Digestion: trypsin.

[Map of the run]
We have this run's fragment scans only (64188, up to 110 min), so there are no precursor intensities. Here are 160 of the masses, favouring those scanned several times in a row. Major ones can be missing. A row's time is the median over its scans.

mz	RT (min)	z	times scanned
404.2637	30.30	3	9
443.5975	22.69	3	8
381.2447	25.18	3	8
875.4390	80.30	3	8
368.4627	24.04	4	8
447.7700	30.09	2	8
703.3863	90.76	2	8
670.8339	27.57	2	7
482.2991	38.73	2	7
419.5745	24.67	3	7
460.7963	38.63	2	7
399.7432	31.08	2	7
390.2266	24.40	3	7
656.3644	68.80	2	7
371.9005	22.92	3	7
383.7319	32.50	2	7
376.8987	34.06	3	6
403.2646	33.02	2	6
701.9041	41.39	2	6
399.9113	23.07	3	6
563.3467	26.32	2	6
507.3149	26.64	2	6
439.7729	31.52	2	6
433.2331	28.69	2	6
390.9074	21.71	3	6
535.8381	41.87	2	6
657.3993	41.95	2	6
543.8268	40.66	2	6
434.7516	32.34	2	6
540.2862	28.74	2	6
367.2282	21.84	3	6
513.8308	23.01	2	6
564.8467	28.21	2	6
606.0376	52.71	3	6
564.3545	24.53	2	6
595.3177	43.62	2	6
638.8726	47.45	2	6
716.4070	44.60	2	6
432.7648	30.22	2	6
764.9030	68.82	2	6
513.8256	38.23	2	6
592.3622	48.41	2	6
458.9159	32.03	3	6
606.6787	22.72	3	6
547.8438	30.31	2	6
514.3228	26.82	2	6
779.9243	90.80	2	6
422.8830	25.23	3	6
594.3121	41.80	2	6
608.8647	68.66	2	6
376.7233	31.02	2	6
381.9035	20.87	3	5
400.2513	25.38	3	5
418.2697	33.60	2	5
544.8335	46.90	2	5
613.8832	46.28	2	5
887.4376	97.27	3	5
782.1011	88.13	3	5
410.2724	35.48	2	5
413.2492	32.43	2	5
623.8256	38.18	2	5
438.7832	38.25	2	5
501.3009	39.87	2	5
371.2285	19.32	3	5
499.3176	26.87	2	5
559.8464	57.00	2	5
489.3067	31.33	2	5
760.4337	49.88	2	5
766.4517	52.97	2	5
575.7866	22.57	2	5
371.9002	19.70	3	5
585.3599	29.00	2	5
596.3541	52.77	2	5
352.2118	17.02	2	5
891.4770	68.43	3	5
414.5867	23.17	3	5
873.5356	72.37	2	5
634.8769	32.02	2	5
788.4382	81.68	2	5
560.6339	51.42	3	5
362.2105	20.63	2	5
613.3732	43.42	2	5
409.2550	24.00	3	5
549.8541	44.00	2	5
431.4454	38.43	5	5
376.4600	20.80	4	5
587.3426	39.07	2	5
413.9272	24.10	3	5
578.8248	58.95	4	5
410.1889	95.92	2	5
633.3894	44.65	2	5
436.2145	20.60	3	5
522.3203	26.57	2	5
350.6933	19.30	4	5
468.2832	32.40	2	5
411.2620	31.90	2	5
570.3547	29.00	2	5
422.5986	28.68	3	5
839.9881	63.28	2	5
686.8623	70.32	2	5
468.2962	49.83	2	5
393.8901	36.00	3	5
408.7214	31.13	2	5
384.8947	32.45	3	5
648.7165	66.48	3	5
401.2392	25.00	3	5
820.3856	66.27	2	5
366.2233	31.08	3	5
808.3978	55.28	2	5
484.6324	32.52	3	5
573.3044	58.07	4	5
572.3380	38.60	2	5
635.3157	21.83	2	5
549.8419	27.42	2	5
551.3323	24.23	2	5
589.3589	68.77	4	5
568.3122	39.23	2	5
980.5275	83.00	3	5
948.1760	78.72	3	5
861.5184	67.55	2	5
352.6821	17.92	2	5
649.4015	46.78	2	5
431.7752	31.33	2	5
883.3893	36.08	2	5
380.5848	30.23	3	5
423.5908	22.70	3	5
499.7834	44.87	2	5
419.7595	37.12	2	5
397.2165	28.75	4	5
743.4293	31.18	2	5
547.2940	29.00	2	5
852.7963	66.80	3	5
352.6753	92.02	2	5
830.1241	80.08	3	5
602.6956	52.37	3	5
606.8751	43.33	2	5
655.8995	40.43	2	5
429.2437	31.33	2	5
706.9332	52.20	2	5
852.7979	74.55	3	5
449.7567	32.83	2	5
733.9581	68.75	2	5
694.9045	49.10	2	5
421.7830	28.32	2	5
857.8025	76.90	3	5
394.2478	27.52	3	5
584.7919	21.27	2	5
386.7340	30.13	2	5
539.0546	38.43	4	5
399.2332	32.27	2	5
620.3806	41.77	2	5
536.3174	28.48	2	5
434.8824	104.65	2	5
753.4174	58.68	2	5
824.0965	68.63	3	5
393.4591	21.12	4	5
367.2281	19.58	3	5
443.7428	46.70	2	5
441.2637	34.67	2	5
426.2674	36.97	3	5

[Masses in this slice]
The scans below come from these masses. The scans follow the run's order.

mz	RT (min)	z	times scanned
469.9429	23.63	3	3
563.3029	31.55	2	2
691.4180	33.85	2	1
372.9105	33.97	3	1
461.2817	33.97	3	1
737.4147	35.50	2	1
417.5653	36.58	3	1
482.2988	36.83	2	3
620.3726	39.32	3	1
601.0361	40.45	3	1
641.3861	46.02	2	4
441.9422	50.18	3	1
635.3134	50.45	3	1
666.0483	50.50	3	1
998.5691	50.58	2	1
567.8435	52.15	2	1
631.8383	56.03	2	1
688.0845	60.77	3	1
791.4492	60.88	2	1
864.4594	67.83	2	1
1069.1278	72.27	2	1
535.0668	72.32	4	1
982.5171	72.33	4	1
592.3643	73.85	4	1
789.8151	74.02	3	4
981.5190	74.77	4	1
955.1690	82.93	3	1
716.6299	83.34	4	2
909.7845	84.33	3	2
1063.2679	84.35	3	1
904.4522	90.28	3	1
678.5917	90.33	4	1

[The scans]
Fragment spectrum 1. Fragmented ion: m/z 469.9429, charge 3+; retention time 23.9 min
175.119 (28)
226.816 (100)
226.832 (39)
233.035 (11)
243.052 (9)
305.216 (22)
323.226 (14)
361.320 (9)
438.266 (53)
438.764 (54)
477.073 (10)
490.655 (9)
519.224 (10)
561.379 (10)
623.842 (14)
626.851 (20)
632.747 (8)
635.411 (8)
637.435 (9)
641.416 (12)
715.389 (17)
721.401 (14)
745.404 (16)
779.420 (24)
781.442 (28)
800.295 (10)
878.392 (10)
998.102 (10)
First choice: unassigned

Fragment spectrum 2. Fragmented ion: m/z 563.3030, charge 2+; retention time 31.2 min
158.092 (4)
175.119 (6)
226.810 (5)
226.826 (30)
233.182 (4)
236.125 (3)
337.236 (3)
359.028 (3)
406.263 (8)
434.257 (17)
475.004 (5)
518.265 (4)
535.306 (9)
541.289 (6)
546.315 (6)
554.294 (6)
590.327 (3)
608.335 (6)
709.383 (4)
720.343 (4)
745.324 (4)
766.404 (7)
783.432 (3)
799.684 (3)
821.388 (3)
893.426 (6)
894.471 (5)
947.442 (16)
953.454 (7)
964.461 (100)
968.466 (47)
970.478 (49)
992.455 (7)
First choice: (+304.21)-TW(+15.99)TGQGR
Posterior probability: 40%
Not ruled out: none in contention
Ions assigned: 158.09 y1-NH3 | 175.12 y1 | 406.26 b1 | 518.27 y5 | 554.29 parent-H2O++ | 590.33 b2-H2O | 608.34 b2 | 709.38 b3 | 720.34 y6 | 766.40 b4 | 894.47 b5

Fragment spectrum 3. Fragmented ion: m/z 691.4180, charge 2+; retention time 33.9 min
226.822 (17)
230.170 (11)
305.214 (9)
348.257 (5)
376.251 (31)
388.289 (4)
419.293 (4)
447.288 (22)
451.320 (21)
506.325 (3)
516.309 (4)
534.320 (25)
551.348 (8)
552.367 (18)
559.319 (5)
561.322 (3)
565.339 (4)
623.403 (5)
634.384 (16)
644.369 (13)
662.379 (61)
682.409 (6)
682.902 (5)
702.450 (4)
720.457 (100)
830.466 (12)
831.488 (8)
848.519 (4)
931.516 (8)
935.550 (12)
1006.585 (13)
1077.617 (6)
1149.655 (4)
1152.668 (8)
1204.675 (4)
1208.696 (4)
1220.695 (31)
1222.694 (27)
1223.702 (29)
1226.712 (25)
First choice: (+304.21)-AASQPATK(+304.21)
Posterior probability: 99%
Not ruled out: none in contention
Ions assigned: 305.21 intact tag | 348.26 a1 | 376.25 b1 | 419.29 a2 | 447.29 b2 | 451.32 y1 | 506.33 a3 | 516.31 b3-H2O | 534.32 b3 | 552.37 y2 | 623.40 y3 | 634.38 a4 | 644.37 b4-H2O | 662.38 b4 | 682.41 parent-H2O++ | 682.90 parent-NH3++ | 702.45 y4-H2O | 720.46 y4 | 830.47 b6 | 831.49 y5-NH3 | 848.52 y5 | 931.52 b7 | 935.55 y6 | 1006.59 y7

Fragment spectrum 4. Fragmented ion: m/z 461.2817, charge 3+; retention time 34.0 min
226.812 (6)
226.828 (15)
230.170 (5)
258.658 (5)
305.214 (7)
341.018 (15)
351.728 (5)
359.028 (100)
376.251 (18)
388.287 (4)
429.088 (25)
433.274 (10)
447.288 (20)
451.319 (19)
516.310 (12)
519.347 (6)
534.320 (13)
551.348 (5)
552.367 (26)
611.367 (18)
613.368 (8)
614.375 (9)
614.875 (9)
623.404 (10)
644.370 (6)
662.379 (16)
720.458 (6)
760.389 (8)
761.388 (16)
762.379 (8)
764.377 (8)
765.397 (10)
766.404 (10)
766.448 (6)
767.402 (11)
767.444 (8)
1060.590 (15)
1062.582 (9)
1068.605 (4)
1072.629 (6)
Same neutral mass as scan 3, at another charge and at about the same time. Shared peaks include that scan's b1, b2, b3, b4, y1, y2, y3 and y4.
First choice: (+304.21)-AASQPATK(+304.21)
Posterior probability: 99%
Not ruled out: none in contention
Ions assigned: 305.21 intact tag | 351.73 y4-H2O++ | 376.25 b1 | 447.29 b2 | 451.32 y1 | 516.31 b3-H2O | 534.32 b3 | 552.37 y2 | 623.40 y3 | 644.37 b4-H2O | 662.38 b4 | 720.46 y4

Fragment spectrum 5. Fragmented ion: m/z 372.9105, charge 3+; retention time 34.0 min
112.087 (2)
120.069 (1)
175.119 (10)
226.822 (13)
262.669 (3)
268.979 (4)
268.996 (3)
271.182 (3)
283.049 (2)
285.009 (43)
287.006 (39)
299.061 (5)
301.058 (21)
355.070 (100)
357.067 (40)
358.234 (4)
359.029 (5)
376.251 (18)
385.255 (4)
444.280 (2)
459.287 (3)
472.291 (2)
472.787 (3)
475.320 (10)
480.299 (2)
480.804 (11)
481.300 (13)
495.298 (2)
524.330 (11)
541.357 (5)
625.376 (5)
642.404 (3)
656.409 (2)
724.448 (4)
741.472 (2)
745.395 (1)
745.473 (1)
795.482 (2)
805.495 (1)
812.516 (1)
First choice: (+304.21)-IGTRIPR
Posterior probability: 55%
Not ruled out: (+304.21)-LGTRIPR [15%]
Ions assigned (best match): 112.09 R-NH3 immonium | 175.12 y1 | 262.67 y4-NH3++ | 271.18 y4++ | 385.26 y3 | 475.32 b2 | 524.33 y4-NH3 | 541.36 y4 | 625.38 y5-NH3 | 642.40 y5

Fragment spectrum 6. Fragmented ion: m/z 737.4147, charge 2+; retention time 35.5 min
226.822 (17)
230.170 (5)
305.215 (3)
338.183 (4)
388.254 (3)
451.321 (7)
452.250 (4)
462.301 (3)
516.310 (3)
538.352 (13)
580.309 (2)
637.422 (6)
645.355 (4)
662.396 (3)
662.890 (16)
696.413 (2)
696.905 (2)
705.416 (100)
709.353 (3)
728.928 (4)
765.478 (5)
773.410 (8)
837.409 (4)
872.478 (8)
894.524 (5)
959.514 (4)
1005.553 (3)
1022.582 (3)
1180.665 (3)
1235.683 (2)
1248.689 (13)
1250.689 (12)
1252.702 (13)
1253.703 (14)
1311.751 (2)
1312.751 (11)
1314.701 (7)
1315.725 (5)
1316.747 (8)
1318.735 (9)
First choice: (+304.21)-M(+15.99)QEQVSK(+304.21)
Posterior probability: 99%
Not ruled out: none in contention
Ions assigned: 305.22 intact tag | 451.32 y1 | 452.25 b1 | 516.31 b2-CH4SO | 538.35 y2 | 580.31 b2 | 637.42 y3 | 645.36 b3-CH4SO | 705.42 parent-CH4SO++ | 709.35 b3 | 765.48 y4 | 773.41 b4-CH4SO | 837.41 b4 | 872.48 b5-CH4SO | 894.52 y5 | 959.51 b6-CH4SO | 1005.55 y6-NH3 | 1022.58 y6

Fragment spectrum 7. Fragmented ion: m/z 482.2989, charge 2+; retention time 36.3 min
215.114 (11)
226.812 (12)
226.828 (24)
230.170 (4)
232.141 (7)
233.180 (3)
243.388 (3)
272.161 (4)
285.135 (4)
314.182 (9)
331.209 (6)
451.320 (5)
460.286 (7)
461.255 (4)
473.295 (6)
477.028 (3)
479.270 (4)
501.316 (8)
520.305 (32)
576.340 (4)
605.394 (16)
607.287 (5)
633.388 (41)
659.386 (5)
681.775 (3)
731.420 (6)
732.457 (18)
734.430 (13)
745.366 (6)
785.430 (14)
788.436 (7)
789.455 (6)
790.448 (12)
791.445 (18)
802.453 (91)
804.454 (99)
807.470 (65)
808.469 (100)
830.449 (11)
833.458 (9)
First choice: (+304.21)-GTGIVGR
Posterior probability: 45%
Not ruled out: none in contention
Ions assigned: 215.11 y2-NH3 | 232.14 y2 | 314.18 y3-NH3 | 331.21 y3 | 473.30 parent-H2O++ | 501.32 y5 | 520.31 b3 | 605.39 a4 | 633.39 b4 | 732.46 b5

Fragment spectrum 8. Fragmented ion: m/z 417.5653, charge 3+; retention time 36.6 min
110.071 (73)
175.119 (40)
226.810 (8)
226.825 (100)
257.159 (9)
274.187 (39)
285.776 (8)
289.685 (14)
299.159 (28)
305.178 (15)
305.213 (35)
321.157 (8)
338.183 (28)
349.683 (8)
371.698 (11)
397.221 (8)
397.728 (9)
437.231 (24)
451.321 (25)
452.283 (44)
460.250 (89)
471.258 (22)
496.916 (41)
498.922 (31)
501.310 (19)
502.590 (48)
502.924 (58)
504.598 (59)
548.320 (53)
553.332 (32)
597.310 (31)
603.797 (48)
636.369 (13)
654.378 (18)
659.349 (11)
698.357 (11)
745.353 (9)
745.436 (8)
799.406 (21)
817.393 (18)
First choice: (+304.21)-FTTHGEVR
Posterior probability: 99%
Not ruled out: none in contention
Ions assigned: 110.07 H immonium | 175.12 y1 | 257.16 y2-NH3 | 274.19 y2 | 299.16 y5++ | 305.21 intact tag | 349.68 y6++ | 452.28 b1 | 460.25 y4 | 553.33 b2 | 597.31 y5 | 636.37 b3-H2O | 654.38 b3 | 698.36 y6 | 799.41 y7

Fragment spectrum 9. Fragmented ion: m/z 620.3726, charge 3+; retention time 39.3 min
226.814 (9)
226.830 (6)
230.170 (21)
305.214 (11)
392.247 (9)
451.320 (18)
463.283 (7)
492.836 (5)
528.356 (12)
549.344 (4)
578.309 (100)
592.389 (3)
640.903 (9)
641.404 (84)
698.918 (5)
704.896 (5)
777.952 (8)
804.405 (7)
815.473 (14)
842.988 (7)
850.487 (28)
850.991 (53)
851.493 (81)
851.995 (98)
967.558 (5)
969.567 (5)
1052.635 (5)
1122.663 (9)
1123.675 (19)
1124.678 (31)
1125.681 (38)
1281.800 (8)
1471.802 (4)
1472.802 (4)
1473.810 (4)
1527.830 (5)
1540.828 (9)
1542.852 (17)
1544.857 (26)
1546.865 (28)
First choice: (+304.21)-SADPEATK(+304.21)K(+304.21)
Posterior probability: 99%
Not ruled out: none in contention
Ions assigned: 305.21 intact tag | 392.25 b1 | 451.32 y1 | 463.28 b2 | 492.84 y3++ | 528.36 y4++ | 578.31 b3 | 641.40 y6++ | 698.92 y7++ | 704.90 b8++ | 804.41 b5 | 1281.80 y6

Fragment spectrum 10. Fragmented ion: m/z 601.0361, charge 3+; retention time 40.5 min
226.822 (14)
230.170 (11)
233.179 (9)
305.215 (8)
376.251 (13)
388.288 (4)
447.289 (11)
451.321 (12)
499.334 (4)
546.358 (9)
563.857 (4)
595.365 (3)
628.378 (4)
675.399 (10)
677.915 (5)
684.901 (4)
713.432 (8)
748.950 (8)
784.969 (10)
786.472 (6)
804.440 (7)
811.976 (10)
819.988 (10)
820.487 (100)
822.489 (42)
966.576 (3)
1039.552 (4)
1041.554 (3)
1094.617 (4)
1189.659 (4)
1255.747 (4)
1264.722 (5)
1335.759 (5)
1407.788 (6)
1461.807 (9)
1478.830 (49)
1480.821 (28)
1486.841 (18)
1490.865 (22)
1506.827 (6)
First choice: (+304.21)-AAVEENK(+304.21)K(+304.21)
Posterior probability: 99%
Not ruled out: none in contention
Ions assigned: 305.22 intact tag | 376.25 b1 | 447.29 b2 | 451.32 y1 | 499.33 y3++ | 546.36 b3 | 563.86 y4++ | 595.37 parent-NH3+++ | 628.38 y5++ | 675.40 b4 | 677.92 y6++ | 713.43 y7++ | 804.44 b5 | 1255.75 y5

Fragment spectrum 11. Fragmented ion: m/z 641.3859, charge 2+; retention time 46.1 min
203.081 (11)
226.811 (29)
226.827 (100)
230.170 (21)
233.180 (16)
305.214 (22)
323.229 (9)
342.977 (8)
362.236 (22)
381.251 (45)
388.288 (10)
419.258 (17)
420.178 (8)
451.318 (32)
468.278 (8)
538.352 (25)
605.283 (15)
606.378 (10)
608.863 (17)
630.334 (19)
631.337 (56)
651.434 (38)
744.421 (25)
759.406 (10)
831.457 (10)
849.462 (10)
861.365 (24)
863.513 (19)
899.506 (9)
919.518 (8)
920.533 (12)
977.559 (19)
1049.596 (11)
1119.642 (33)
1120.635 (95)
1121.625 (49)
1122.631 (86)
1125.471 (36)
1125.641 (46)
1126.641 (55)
First choice: (+304.21)-GGPDLSK(+304.21)
Posterior probability: 98%
Not ruled out: none in contention
Ions assigned: 305.21 intact tag | 362.24 b1 | 419.26 b2 | 451.32 y1 | 538.35 y2 | 631.34 b4 | 651.43 y3 | 744.42 b5 | 831.46 b6 | 863.51 y5 | 920.53 y6

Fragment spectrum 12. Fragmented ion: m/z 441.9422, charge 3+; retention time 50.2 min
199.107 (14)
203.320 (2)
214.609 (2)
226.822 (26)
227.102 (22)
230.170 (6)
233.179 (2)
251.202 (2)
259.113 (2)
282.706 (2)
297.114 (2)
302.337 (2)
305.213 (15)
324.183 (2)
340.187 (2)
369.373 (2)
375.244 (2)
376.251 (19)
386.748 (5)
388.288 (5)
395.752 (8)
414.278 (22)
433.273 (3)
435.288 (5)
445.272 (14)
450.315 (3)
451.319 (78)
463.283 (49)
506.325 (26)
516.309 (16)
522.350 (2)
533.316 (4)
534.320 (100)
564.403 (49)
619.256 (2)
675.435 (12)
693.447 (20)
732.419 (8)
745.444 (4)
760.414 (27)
First choice: (+304.21)-ASAPELK(+304.21)
Posterior probability: 99%
Not ruled out: none in contention
Ions assigned: 199.11 int(PE-CO) | 227.10 int(PE) | 282.71 y2++ | 305.21 intact tag | 340.19 int(PEL) | 376.25 b1 | 386.75 y4-H2O++ | 395.75 y4++ | 435.29 a2 | 445.27 b2-H2O | 451.32 y1 | 463.28 b2 | 506.33 a3 | 516.31 b3-H2O | 534.32 b3 | 564.40 y2 | 675.44 y3-H2O | 693.45 y3 | 732.42 a5 | 760.41 b5

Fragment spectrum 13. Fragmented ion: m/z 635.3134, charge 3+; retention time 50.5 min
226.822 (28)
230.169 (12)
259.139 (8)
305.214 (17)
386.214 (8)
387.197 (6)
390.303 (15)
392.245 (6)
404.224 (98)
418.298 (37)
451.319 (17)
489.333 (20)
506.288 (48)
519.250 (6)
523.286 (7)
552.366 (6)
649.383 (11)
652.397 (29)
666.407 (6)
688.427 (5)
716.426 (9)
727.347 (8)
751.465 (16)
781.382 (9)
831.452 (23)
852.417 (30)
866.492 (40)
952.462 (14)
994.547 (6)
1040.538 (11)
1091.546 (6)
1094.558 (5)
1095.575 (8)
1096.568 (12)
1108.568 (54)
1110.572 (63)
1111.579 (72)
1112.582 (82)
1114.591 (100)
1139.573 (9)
First choice: (+304.21)-AM(+15.99)VGGSEPQFAGYNR
Posterior probability: 60%
Not ruled out: none in contention
Ions assigned: 305.21 intact tag | 523.29 b2 | 727.35 y6 | 952.46 b7
Probable second peptide in the scan: (+304.21)-IAYVDQTR, 2+, precursor 635.36. Ions: 404.22 y3 | 489.33 b2 | 519.25 y4 | 652.40 b3 | 751.47 b4 | 781.38 y6 | 852.42 y7 | 866.49 b5 | 994.55 b6

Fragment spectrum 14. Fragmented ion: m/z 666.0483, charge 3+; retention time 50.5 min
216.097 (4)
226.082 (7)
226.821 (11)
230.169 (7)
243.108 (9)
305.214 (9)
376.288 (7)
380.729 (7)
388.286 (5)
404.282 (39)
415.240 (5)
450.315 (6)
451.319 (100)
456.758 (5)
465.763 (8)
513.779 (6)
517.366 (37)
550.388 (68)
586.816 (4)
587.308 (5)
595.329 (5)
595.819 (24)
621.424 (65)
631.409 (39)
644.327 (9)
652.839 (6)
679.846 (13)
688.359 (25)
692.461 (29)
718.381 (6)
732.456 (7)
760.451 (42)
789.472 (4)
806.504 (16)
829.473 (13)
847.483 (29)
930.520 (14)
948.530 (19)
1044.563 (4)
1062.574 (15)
First choice: (+304.21)-VINESTNQNAAVK(+304.21)
Posterior probability: 99%
Not ruled out: none in contention
Ions assigned: 216.10 int(TN) | 243.11 int(NQ) | 305.21 intact tag | 376.29 a1 | 404.28 b1 | 451.32 y1 | 517.37 b2 | 550.39 y2 | 621.42 y3 | 631.41 b3 | 692.46 y4 | 732.46 a4 | 760.45 b4 | 789.47 y5-NH3 | 806.50 y5 | 829.47 b5-H2O | 847.48 b5 | 930.52 b6-H2O | 948.53 b6 | 1044.56 b7-H2O | 1062.57 b7

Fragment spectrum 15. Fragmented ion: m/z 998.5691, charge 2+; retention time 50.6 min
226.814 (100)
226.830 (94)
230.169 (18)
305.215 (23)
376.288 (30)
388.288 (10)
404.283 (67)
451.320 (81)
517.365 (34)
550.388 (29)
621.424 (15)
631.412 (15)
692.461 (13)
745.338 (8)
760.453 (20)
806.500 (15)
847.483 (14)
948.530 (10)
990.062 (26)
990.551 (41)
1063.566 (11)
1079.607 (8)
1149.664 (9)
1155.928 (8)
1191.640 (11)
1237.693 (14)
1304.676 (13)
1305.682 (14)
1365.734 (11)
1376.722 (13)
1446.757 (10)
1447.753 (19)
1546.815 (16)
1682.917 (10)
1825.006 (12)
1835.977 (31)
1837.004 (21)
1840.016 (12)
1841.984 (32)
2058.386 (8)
The same neutral mass as scan 14, at another charge and at about the same time. Shared peaks include that scan's b4, b5, b6, y1, y2, y3, y4 and y5.
First choice: (+304.21)-VINESTNQNAAVK(+304.21)
Posterior probability: 99%
Not ruled out: none in contention
Ions assigned: 305.22 intact tag | 376.29 a1 | 404.28 b1 | 451.32 y1 | 517.37 b2 | 550.39 y2 | 621.42 y3 | 631.41 b3 | 692.46 y4 | 760.45 b4 | 806.50 y5 | 847.48 b5 | 948.53 b6 | 990.06 parent-NH3++ | 1149.66 y8 | 1304.68 b9 | 1305.68 b9 M+1 | 1365.73 y10 | 1446.76 b11

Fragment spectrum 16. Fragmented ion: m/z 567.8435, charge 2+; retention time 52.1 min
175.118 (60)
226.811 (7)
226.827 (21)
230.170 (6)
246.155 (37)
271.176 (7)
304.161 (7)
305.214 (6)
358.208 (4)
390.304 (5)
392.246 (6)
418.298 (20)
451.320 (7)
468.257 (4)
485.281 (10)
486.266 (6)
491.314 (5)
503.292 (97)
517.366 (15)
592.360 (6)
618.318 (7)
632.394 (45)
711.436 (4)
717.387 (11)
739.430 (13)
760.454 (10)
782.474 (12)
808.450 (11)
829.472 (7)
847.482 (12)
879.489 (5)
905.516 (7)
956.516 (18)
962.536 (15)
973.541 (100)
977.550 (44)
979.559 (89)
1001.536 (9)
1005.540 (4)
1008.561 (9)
First choice: (+304.21)-LVDQSLR
Posterior probability: 99%
Not ruled out: none in contention
Ions assigned: 175.12 y1 | 271.18 y2-NH3 | 305.21 intact tag | 358.21 y3-NH3 | 390.30 a1 | 418.30 b1 | 485.28 y4-H2O | 486.27 y4-NH3 | 503.29 y4 | 517.37 b2 | 618.32 y5 | 632.39 b3 | 717.39 y6 | 760.45 b4 | 829.47 b5-H2O | 847.48 b5

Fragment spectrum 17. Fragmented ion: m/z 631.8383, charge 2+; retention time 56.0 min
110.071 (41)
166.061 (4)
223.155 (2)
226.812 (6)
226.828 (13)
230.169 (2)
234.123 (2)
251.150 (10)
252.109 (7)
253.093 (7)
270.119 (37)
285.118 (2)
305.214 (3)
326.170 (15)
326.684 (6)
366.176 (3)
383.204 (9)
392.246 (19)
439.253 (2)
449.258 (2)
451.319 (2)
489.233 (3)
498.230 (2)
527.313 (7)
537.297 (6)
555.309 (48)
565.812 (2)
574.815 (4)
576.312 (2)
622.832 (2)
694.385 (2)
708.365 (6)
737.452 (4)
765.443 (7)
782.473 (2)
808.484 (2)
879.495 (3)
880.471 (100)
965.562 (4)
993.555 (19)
First choice: (+304.21)-SYPLDIHN
Posterior probability: 99%
Not ruled out: none in contention
Ions assigned: 110.07 H immonium | 223.16 int(IH-CO) | 251.15 int(IH) | 252.11 y2-H2O | 253.09 y2-NH3 | 270.12 y2 | 305.21 intact tag | 326.17 int(PLD) | 366.18 y3-NH3 | 383.20 y3 | 392.25 b1 | 439.25 int(PLDI) | 489.23 int(YPLD) | 498.23 y4 | 527.31 a2 | 537.30 b2-H2O | 555.31 b2 | 565.81 b7++ | 576.31 int(PLDIH) | 622.83 parent-H2O++ | 708.37 y6 | 737.45 a4 | 765.44 b4 | 880.47 b5 | 965.56 a6 | 993.56 b6

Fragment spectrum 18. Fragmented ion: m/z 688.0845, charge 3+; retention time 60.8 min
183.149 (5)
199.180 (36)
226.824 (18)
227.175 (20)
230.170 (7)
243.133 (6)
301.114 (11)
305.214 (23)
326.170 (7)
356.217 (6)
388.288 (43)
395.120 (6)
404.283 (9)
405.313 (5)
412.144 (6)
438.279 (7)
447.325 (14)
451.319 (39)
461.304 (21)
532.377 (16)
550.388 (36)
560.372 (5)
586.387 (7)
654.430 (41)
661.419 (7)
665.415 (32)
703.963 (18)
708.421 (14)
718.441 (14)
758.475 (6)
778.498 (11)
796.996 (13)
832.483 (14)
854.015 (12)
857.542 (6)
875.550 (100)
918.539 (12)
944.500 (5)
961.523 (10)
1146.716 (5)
First choice: ILENGEVK(+304.21)PLDVK(+304.21)
Posterior probability: 99%
Not ruled out: none in contention
Ions assigned: 199.18 a2 | 227.18 b2 | 243.13 int(LE) | 301.11 int(ENG) | 305.21 intact tag | 326.17 int(PLD) | 356.22 b3 | 438.28 y5++ | 451.32 y1 | 532.38 y2-H2O | 550.39 y2 | 654.43 y6++ | 661.42 int(EVK(+304.21)) | 665.42 y3 | 703.96 y7++ | 718.44 int(GEVK(+304.21)) | 758.48 int(EVK(+304.21)P) | 778.50 y4 | 797.00 y9++ | 854.02 y10++ | 857.54 y5-H2O | 875.55 y5 | 918.54 y11++

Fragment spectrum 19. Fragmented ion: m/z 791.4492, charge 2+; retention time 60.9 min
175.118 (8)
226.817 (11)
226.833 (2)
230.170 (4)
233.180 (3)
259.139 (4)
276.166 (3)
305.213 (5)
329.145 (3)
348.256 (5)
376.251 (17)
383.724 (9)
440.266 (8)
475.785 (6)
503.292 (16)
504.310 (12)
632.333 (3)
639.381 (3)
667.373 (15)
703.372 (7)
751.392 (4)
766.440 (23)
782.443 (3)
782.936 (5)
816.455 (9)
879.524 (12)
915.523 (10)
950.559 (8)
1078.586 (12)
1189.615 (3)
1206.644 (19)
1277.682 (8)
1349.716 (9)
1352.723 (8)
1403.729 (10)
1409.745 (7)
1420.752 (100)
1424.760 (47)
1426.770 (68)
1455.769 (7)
First choice: (+304.21)-AQYVLAEQVTR
Posterior probability: 99%
Not ruled out: none in contention
Ions assigned: 175.12 y1 | 259.14 y2-NH3 | 276.17 y2 | 305.21 intact tag | 329.15 int(AEQ) | 348.26 a1 | 376.25 b1 | 503.29 y4 | 504.31 b2 | 632.33 y5 | 639.38 a3 | 667.37 b3 | 703.37 y6 | 766.44 b4 | 782.44 parent-H2O++ | 782.94 parent-NH3++ | 816.46 y7 | 879.52 b5 | 915.52 y8 | 950.56 b6 | 1078.59 y9 | 1189.62 y10-NH3 | 1206.64 y10

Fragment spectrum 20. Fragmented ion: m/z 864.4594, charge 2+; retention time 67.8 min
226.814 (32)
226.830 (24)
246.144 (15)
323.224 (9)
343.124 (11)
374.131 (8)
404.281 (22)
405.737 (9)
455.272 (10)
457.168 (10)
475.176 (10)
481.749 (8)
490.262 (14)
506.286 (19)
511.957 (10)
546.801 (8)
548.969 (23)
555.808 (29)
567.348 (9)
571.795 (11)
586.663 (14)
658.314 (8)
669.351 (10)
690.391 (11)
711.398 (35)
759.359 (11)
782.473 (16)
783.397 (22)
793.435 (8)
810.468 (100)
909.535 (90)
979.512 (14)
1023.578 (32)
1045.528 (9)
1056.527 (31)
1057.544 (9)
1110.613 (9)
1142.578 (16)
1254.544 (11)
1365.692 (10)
First choice: (+304.21)-VYSGVVNSGDTVLN
Posterior probability: 99%
Not ruled out: none in contention
Ions assigned: 246.14 y2 | 374.13 int(NSGD) | 404.28 b1 | 567.35 b2 | 711.40 b4 | 782.47 a5 | 810.47 b5 | 909.54 b6 | 1023.58 b7 | 1056.53 y11-H2O | 1110.61 b8 | 1365.69 b11-H2O

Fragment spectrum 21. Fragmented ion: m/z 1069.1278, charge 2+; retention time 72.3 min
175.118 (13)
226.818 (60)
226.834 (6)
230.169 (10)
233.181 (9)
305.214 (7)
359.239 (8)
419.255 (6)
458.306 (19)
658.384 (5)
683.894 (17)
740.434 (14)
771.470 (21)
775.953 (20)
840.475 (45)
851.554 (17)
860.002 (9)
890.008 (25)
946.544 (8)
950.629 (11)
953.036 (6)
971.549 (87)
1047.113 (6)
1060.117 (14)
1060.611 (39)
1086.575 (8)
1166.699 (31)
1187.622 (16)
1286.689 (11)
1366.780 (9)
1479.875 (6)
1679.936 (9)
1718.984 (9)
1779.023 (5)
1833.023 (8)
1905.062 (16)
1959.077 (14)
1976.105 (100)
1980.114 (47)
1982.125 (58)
First choice: (+304.21)-NK(+304.21)VTDAEIAEVLAR
Posterior probability: 99%
Not ruled out: none in contention
Ions assigned: 175.12 y1 | 305.21 intact tag | 359.24 y3 | 419.26 b1 | 458.31 y4 | 658.38 y6 | 683.89 b7++ | 740.43 b8++ | 771.47 y7 | 775.95 b9++ | 840.48 b10++ | 851.55 b2 | 860.00 y13++ | 890.01 b11++ | 946.54 b12++ | 950.63 b3 | 971.55 y9 | 1060.12 parent-H2O++ | 1060.61 parent-NH3++ | 1086.58 y10 | 1166.70 b5 | 1187.62 y11 | 1286.69 y12 | 1366.78 b7 | 1479.88 b8 | 1679.94 b10 | 1718.98 y13 | 1779.02 b11

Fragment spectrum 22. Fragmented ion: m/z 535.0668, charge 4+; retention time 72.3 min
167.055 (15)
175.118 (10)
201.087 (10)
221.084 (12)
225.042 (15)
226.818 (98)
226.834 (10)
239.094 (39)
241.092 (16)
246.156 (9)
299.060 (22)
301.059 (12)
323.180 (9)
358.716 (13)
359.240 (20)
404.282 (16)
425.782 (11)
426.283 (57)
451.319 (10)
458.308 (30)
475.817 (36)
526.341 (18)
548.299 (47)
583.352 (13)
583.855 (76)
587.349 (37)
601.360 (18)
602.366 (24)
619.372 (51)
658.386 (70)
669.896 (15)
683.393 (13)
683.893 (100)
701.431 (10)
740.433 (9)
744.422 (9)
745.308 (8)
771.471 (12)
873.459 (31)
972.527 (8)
The same neutral mass as scan 21, in a different charge state and at about the same time. The peaks in common include scan 21's b7++, b8++, y1, y3, y4, y6 and y7.
First choice: (+304.21)-NK(+304.21)VTDAEIAEVLAR
Posterior probability: 99%
Not ruled out: none in contention
Ions assigned: 175.12 y1 | 201.09 int(AE) | 246.16 y2 | 359.24 y3 | 426.28 b2++ | 458.31 y4 | 475.82 b3++ | 526.34 b4++ | 583.86 b5++ | 587.35 y5 | 619.37 b6++ | 658.39 y6 | 683.89 b7++ | 740.43 b8++ | 771.47 y7

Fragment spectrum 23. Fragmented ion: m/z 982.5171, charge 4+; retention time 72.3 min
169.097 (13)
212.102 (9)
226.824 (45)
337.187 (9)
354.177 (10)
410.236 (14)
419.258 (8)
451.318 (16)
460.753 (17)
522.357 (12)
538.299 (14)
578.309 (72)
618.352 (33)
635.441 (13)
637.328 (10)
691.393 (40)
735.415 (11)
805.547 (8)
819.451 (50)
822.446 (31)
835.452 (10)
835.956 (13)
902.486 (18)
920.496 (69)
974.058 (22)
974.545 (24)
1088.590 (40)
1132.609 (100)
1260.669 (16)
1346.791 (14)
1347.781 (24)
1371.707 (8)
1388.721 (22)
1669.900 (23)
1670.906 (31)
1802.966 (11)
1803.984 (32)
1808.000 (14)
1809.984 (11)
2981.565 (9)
First choice: (+304.21)-SADIQTPAPAANTSISATQQPAIQQPNVSGTVW(+3.99)IR
Posterior probability: 35%
Not ruled out: none in contention
Ions assigned: 169.10 int(PA) | 212.10 int(PN) | 337.19 int(PAPA) | 354.18 int(QQP) | 410.24 int(QPAI) | 538.30 int(PAIQQ) | 578.31 b3 | 691.39 b4 | 735.42 y6 | 819.45 b5 | 822.45 y7 | 835.45 y15++ | 835.96 y15++ M+1 | 902.49 b6-H2O | 920.50 b6 | 1088.59 b8 | 1132.61 y10 | 1260.67 y11 | 1371.71 y26++ | 1388.72 y12 | 1669.90 y15 | 1670.91 y15 M+1

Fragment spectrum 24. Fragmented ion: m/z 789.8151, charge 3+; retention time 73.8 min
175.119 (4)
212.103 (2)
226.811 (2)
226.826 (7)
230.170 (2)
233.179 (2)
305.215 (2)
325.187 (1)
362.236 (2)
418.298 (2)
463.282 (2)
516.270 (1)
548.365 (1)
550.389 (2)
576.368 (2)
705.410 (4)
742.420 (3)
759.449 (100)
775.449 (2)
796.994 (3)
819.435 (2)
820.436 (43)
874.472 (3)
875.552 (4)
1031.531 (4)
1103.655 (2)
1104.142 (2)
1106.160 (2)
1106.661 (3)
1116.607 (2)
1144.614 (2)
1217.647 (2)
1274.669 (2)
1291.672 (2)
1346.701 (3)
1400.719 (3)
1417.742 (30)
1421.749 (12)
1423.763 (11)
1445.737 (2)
First choice: (+304.21)-ILEN(+0.98)GEVK(+304.21)PLDVK(+304.21)
Posterior probability: 45%
Not ruled out: none in contention
Ions assigned: 305.22 intact tag | 418.30 b1 | 550.39 y2 | 775.45 b4 | 796.99 y9++ | 875.55 y5

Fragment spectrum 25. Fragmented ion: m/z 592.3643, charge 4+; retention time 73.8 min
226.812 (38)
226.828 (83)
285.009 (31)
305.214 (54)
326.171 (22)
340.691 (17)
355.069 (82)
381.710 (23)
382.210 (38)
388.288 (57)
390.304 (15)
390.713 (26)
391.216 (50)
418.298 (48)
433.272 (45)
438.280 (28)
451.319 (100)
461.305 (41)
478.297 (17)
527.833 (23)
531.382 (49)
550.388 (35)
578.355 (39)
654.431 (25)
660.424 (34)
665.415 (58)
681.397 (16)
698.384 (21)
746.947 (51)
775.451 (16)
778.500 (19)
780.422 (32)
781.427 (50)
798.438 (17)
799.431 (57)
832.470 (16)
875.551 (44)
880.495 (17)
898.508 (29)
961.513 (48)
Compared with scan 18, the neutral mass is about 304.20 Da heavier. The peaks in common include scan 18's y1, y2, y3, y4, y5, y5++ and y6++. Moved by the same mass: scan 18's b2 to 531.38, b3 to 660.42.
First choice: (+304.21)-ILENGEVK(+304.21)PLDVK(+304.21)
Posterior probability: 99%
Not ruled out: none in contention
Ions assigned: 305.21 intact tag | 326.17 int(PLD) | 390.30 a1 | 418.30 b1 | 438.28 y5++ | 451.32 y1 | 531.38 b2 | 550.39 y2 | 654.43 y6++ | 660.42 b3 | 665.42 y3 | 778.50 y4 | 875.55 y5

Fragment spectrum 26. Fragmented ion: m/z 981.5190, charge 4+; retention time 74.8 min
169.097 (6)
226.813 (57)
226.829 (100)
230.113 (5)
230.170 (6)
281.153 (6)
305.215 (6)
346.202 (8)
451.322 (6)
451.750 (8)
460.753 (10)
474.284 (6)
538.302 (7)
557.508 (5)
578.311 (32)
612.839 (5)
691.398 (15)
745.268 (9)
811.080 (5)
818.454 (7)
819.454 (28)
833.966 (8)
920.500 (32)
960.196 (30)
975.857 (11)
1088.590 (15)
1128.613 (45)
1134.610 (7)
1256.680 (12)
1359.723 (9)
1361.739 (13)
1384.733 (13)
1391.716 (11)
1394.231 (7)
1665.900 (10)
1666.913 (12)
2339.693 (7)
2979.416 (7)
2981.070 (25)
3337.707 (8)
First choice: (+304.21)-SADIQTPAPAANTSISATQQPAIQQPNVSGTVWIR
Posterior probability: 90%
Not ruled out: none in contention
Ions assigned: 305.22 intact tag | 474.28 y3 | 538.30 int(PAIQQ) | 578.31 b3 | 691.40 b4 | 818.45 y7 | 819.45 b5 | 920.50 b6 | 1088.59 b8 | 1128.61 y10 | 1256.68 b10 | 1384.73 y12 | 1665.90 y15 | 1666.91 y15 M+1

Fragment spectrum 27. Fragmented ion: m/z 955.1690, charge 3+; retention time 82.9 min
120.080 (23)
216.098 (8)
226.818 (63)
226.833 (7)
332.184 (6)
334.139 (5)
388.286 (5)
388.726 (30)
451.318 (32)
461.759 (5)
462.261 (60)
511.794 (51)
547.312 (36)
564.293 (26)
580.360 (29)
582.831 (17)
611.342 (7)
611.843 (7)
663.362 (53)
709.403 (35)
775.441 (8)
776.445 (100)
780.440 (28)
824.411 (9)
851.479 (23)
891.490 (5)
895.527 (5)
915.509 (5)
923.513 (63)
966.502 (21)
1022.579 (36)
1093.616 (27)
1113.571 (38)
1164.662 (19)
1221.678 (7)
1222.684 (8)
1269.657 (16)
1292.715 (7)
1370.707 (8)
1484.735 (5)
First choice: (+304.21)-GSDVIFVAAGASNTGVFDAAEEK(+304.21)
Posterior probability: 99%
Not ruled out: none in contention
Ions assigned: 120.08 F immonium | 216.10 int(NT) | 334.14 int(FDA) | 451.32 y1 | 564.29 b3 | 580.36 y2 | 663.36 b4 | 709.40 y3 | 776.45 b5 | 780.44 y4 | 851.48 y5 | 923.51 b6 | 966.50 y6 | 1022.58 b7 | 1093.62 b8 | 1113.57 y7 | 1164.66 b9 | 1221.68 b10 | 1222.68 b10 M+1 | 1269.66 y9 | 1292.72 b11 | 1370.71 y10

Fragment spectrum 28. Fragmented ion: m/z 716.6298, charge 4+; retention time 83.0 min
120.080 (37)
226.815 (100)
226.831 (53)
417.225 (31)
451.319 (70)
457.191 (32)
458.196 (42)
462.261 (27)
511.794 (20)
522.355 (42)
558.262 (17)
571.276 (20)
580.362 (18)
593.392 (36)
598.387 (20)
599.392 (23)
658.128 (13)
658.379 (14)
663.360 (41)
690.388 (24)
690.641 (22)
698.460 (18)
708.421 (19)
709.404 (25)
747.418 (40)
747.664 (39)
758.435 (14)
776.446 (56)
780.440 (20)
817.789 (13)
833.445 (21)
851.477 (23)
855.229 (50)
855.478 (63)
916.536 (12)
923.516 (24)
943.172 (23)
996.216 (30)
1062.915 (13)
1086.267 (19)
Same neutral mass as scan 27, in a different charge state and at about the same time. Recurring here: scan 27's b4, b5, b6, y1, y2, y3, y4 and y5.
First choice: (+304.21)-GSDVIFVAAGASNTGVFDAAEEK(+304.21)
Posterior probability: 90%
Not ruled out: none in contention
Ions assigned: 120.08 F immonium | 451.32 y1 | 580.36 y2 | 663.36 b4 | 709.40 y3 | 758.44 b5-H2O | 776.45 b5 | 780.44 y4 | 851.48 y5 | 923.52 b6

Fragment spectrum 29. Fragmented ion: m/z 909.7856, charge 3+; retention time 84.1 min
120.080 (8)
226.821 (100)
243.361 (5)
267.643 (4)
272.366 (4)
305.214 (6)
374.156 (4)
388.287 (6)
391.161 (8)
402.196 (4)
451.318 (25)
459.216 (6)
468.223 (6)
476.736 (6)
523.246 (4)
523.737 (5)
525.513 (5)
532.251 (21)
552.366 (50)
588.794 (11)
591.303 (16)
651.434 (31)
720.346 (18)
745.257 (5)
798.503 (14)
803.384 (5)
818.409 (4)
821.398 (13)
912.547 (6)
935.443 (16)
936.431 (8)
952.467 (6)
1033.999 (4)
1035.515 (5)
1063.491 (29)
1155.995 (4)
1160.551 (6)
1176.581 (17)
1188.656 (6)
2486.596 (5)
First choice: (+304.21)-NGDETNQLM(+15.99)SEFENFVTK(+304.21)
Posterior probability: 99%
Not ruled out: none in contention
Ions assigned: 120.08 F immonium | 305.21 intact tag | 391.16 int(FEN) | 451.32 y1 | 552.37 y2 | 591.30 b3 | 651.43 y3 | 720.35 b4 | 798.50 y4 | 803.38 b5-H2O | 821.40 b5 | 912.55 y5 | 935.44 b6 | 1063.49 b7 | 1176.58 b8 | 1188.66 y7

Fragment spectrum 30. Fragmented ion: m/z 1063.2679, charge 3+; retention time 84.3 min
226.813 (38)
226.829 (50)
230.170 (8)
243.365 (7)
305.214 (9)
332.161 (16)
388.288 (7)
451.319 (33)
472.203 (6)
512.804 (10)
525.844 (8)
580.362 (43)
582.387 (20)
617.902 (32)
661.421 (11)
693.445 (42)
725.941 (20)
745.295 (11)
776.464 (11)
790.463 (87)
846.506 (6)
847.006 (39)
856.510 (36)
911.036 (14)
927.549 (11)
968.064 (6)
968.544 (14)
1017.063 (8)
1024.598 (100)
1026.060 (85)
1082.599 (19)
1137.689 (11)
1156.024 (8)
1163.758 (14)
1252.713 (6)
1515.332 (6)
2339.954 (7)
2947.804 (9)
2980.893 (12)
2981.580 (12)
First choice: (+304.21)-LK(+304.21)EALASEELQDDLPAYIEK(+304.21)
Posterior probability: 99%
Not ruled out: none in contention
Ions assigned: 305.21 intact tag | 332.16 int(PAY) | 451.32 y1 | 472.20 int(LQDD) | 512.80 y6++ | 525.84 b4++ | 580.36 y2 | 582.39 b5++ | 617.90 b6++ | 661.42 b7++ | 693.45 y3 | 725.94 b8++ | 790.46 b9++ | 847.01 b10++ | 856.51 y4 | 911.04 b11++ | 927.55 y5 | 968.54 b12++ | 1017.06 b13-H2O++ | 1024.60 y6 | 1026.06 b13++ | 1082.60 b14++ | 1137.69 y7 | 1163.76 b5 | 1252.71 y8

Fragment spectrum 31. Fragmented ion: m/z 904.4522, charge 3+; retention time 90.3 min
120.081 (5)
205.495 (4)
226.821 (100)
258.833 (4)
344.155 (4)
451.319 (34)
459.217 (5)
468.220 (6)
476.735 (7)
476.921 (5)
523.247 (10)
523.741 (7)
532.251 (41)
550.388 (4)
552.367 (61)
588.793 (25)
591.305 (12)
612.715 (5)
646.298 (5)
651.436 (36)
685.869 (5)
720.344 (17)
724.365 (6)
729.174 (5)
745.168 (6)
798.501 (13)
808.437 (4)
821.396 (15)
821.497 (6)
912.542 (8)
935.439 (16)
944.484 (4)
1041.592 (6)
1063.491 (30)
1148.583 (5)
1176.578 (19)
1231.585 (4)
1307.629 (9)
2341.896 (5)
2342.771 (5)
Compared with scan 29, the neutral mass is about 16.00 Da lighter. The peaks in common include scan 29's b6, b7, b8, y1, y2, y3, y4 and y5.
First choice: (+304.21)-NGDETNQLMSEFENFVTK(+304.21)
Posterior probability: 99%
Not ruled out: none in contention
Ions assigned: 120.08 F immonium | 344.16 int(TNQ) | 451.32 y1 | 552.37 y2 | 591.31 b3 | 651.44 y3 | 720.34 b4 | 798.50 y4 | 821.40 b5 | 912.54 y5 | 935.44 b6 | 1041.59 y6 | 1063.49 b7 | 1148.58 a8 | 1176.58 b8 | 1307.63 b9

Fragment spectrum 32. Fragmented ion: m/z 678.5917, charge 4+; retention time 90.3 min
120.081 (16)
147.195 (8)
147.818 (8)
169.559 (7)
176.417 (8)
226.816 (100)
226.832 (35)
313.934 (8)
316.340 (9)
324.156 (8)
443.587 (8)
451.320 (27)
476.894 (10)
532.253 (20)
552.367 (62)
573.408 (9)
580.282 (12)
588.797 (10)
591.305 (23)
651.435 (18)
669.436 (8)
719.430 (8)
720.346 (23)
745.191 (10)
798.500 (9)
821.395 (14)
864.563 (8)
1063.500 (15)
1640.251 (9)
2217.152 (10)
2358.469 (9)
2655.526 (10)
Same neutral mass as scan 31, in a different charge state and at about the same time. Recurring here: scan 31's b3, b4, b5, b7, y1, y2, y3 and y4.
First choice: (+304.21)-NGDETNQLMSEFENFVTK(+304.21)
Posterior probability: 90%
Not ruled out: none in contention
Ions assigned: 120.08 F immonium | 451.32 y1 | 552.37 y2 | 591.31 b3 | 651.44 y3 | 720.35 b4 | 798.50 y4 | 821.40 b5 | 1063.50 b7

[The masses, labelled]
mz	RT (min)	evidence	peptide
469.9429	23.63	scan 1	unknown
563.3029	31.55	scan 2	(+304.21)-TW(+15.99)TGQGR (only a guess)
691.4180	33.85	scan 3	(+304.21)-AASQPATK(+304.21)
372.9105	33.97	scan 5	(+304.21)-IGTRIPR (uncertain)
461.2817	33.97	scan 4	(+304.21)-AASQPATK(+304.21)
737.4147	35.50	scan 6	(+304.21)-M(+15.99)QEQVSK(+304.21)
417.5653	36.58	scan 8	(+304.21)-FTTHGEVR
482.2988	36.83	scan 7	(+304.21)-GTGIVGR (only a guess)
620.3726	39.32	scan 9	(+304.21)-SADPEATK(+304.21)K(+304.21)
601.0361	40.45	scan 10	(+304.21)-AAVEENK(+304.21)K(+304.21)
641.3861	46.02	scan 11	(+304.21)-GGPDLSK(+304.21)
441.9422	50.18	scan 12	(+304.21)-ASAPELK(+304.21)
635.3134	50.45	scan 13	(+304.21)-AM(+15.99)VGGSEPQFAGYNR (uncertain)
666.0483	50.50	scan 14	(+304.21)-VINESTNQNAAVK(+304.21)
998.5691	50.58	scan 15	(+304.21)-VINESTNQNAAVK(+304.21)
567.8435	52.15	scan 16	(+304.21)-LVDQSLR
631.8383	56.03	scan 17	(+304.21)-SYPLDIHN
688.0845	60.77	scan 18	ILENGEVK(+304.21)PLDVK(+304.21)
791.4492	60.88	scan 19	(+304.21)-AQYVLAEQVTR
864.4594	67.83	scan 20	(+304.21)-VYSGVVNSGDTVLN
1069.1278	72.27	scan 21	(+304.21)-NK(+304.21)VTDAEIAEVLAR
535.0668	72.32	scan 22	(+304.21)-NK(+304.21)VTDAEIAEVLAR
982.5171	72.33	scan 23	(+304.21)-SADIQTPAPAANTSISATQQPAIQQPNVSGTVW(+3.99)IR (only a guess)
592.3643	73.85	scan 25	(+304.21)-ILENGEVK(+304.21)PLDVK(+304.21)
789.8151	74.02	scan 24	(+304.21)-ILEN(+0.98)GEVK(+304.21)PLDVK(+304.21) (only a guess)
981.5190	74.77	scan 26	(+304.21)-SADIQTPAPAANTSISATQQPAIQQPNVSGTVWIR
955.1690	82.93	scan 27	(+304.21)-GSDVIFVAAGASNTGVFDAAEEK(+304.21)
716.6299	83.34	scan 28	(+304.21)-GSDVIFVAAGASNTGVFDAAEEK(+304.21)
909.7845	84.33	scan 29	(+304.21)-NGDETNQLM(+15.99)SEFENFVTK(+304.21)
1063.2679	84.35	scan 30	(+304.21)-LK(+304.21)EALASEELQDDLPAYIEK(+304.21)
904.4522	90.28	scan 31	(+304.21)-NGDETNQLMSEFENFVTK(+304.21)
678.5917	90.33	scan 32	(+304.21)-NGDETNQLMSEFENFVTK(+304.21)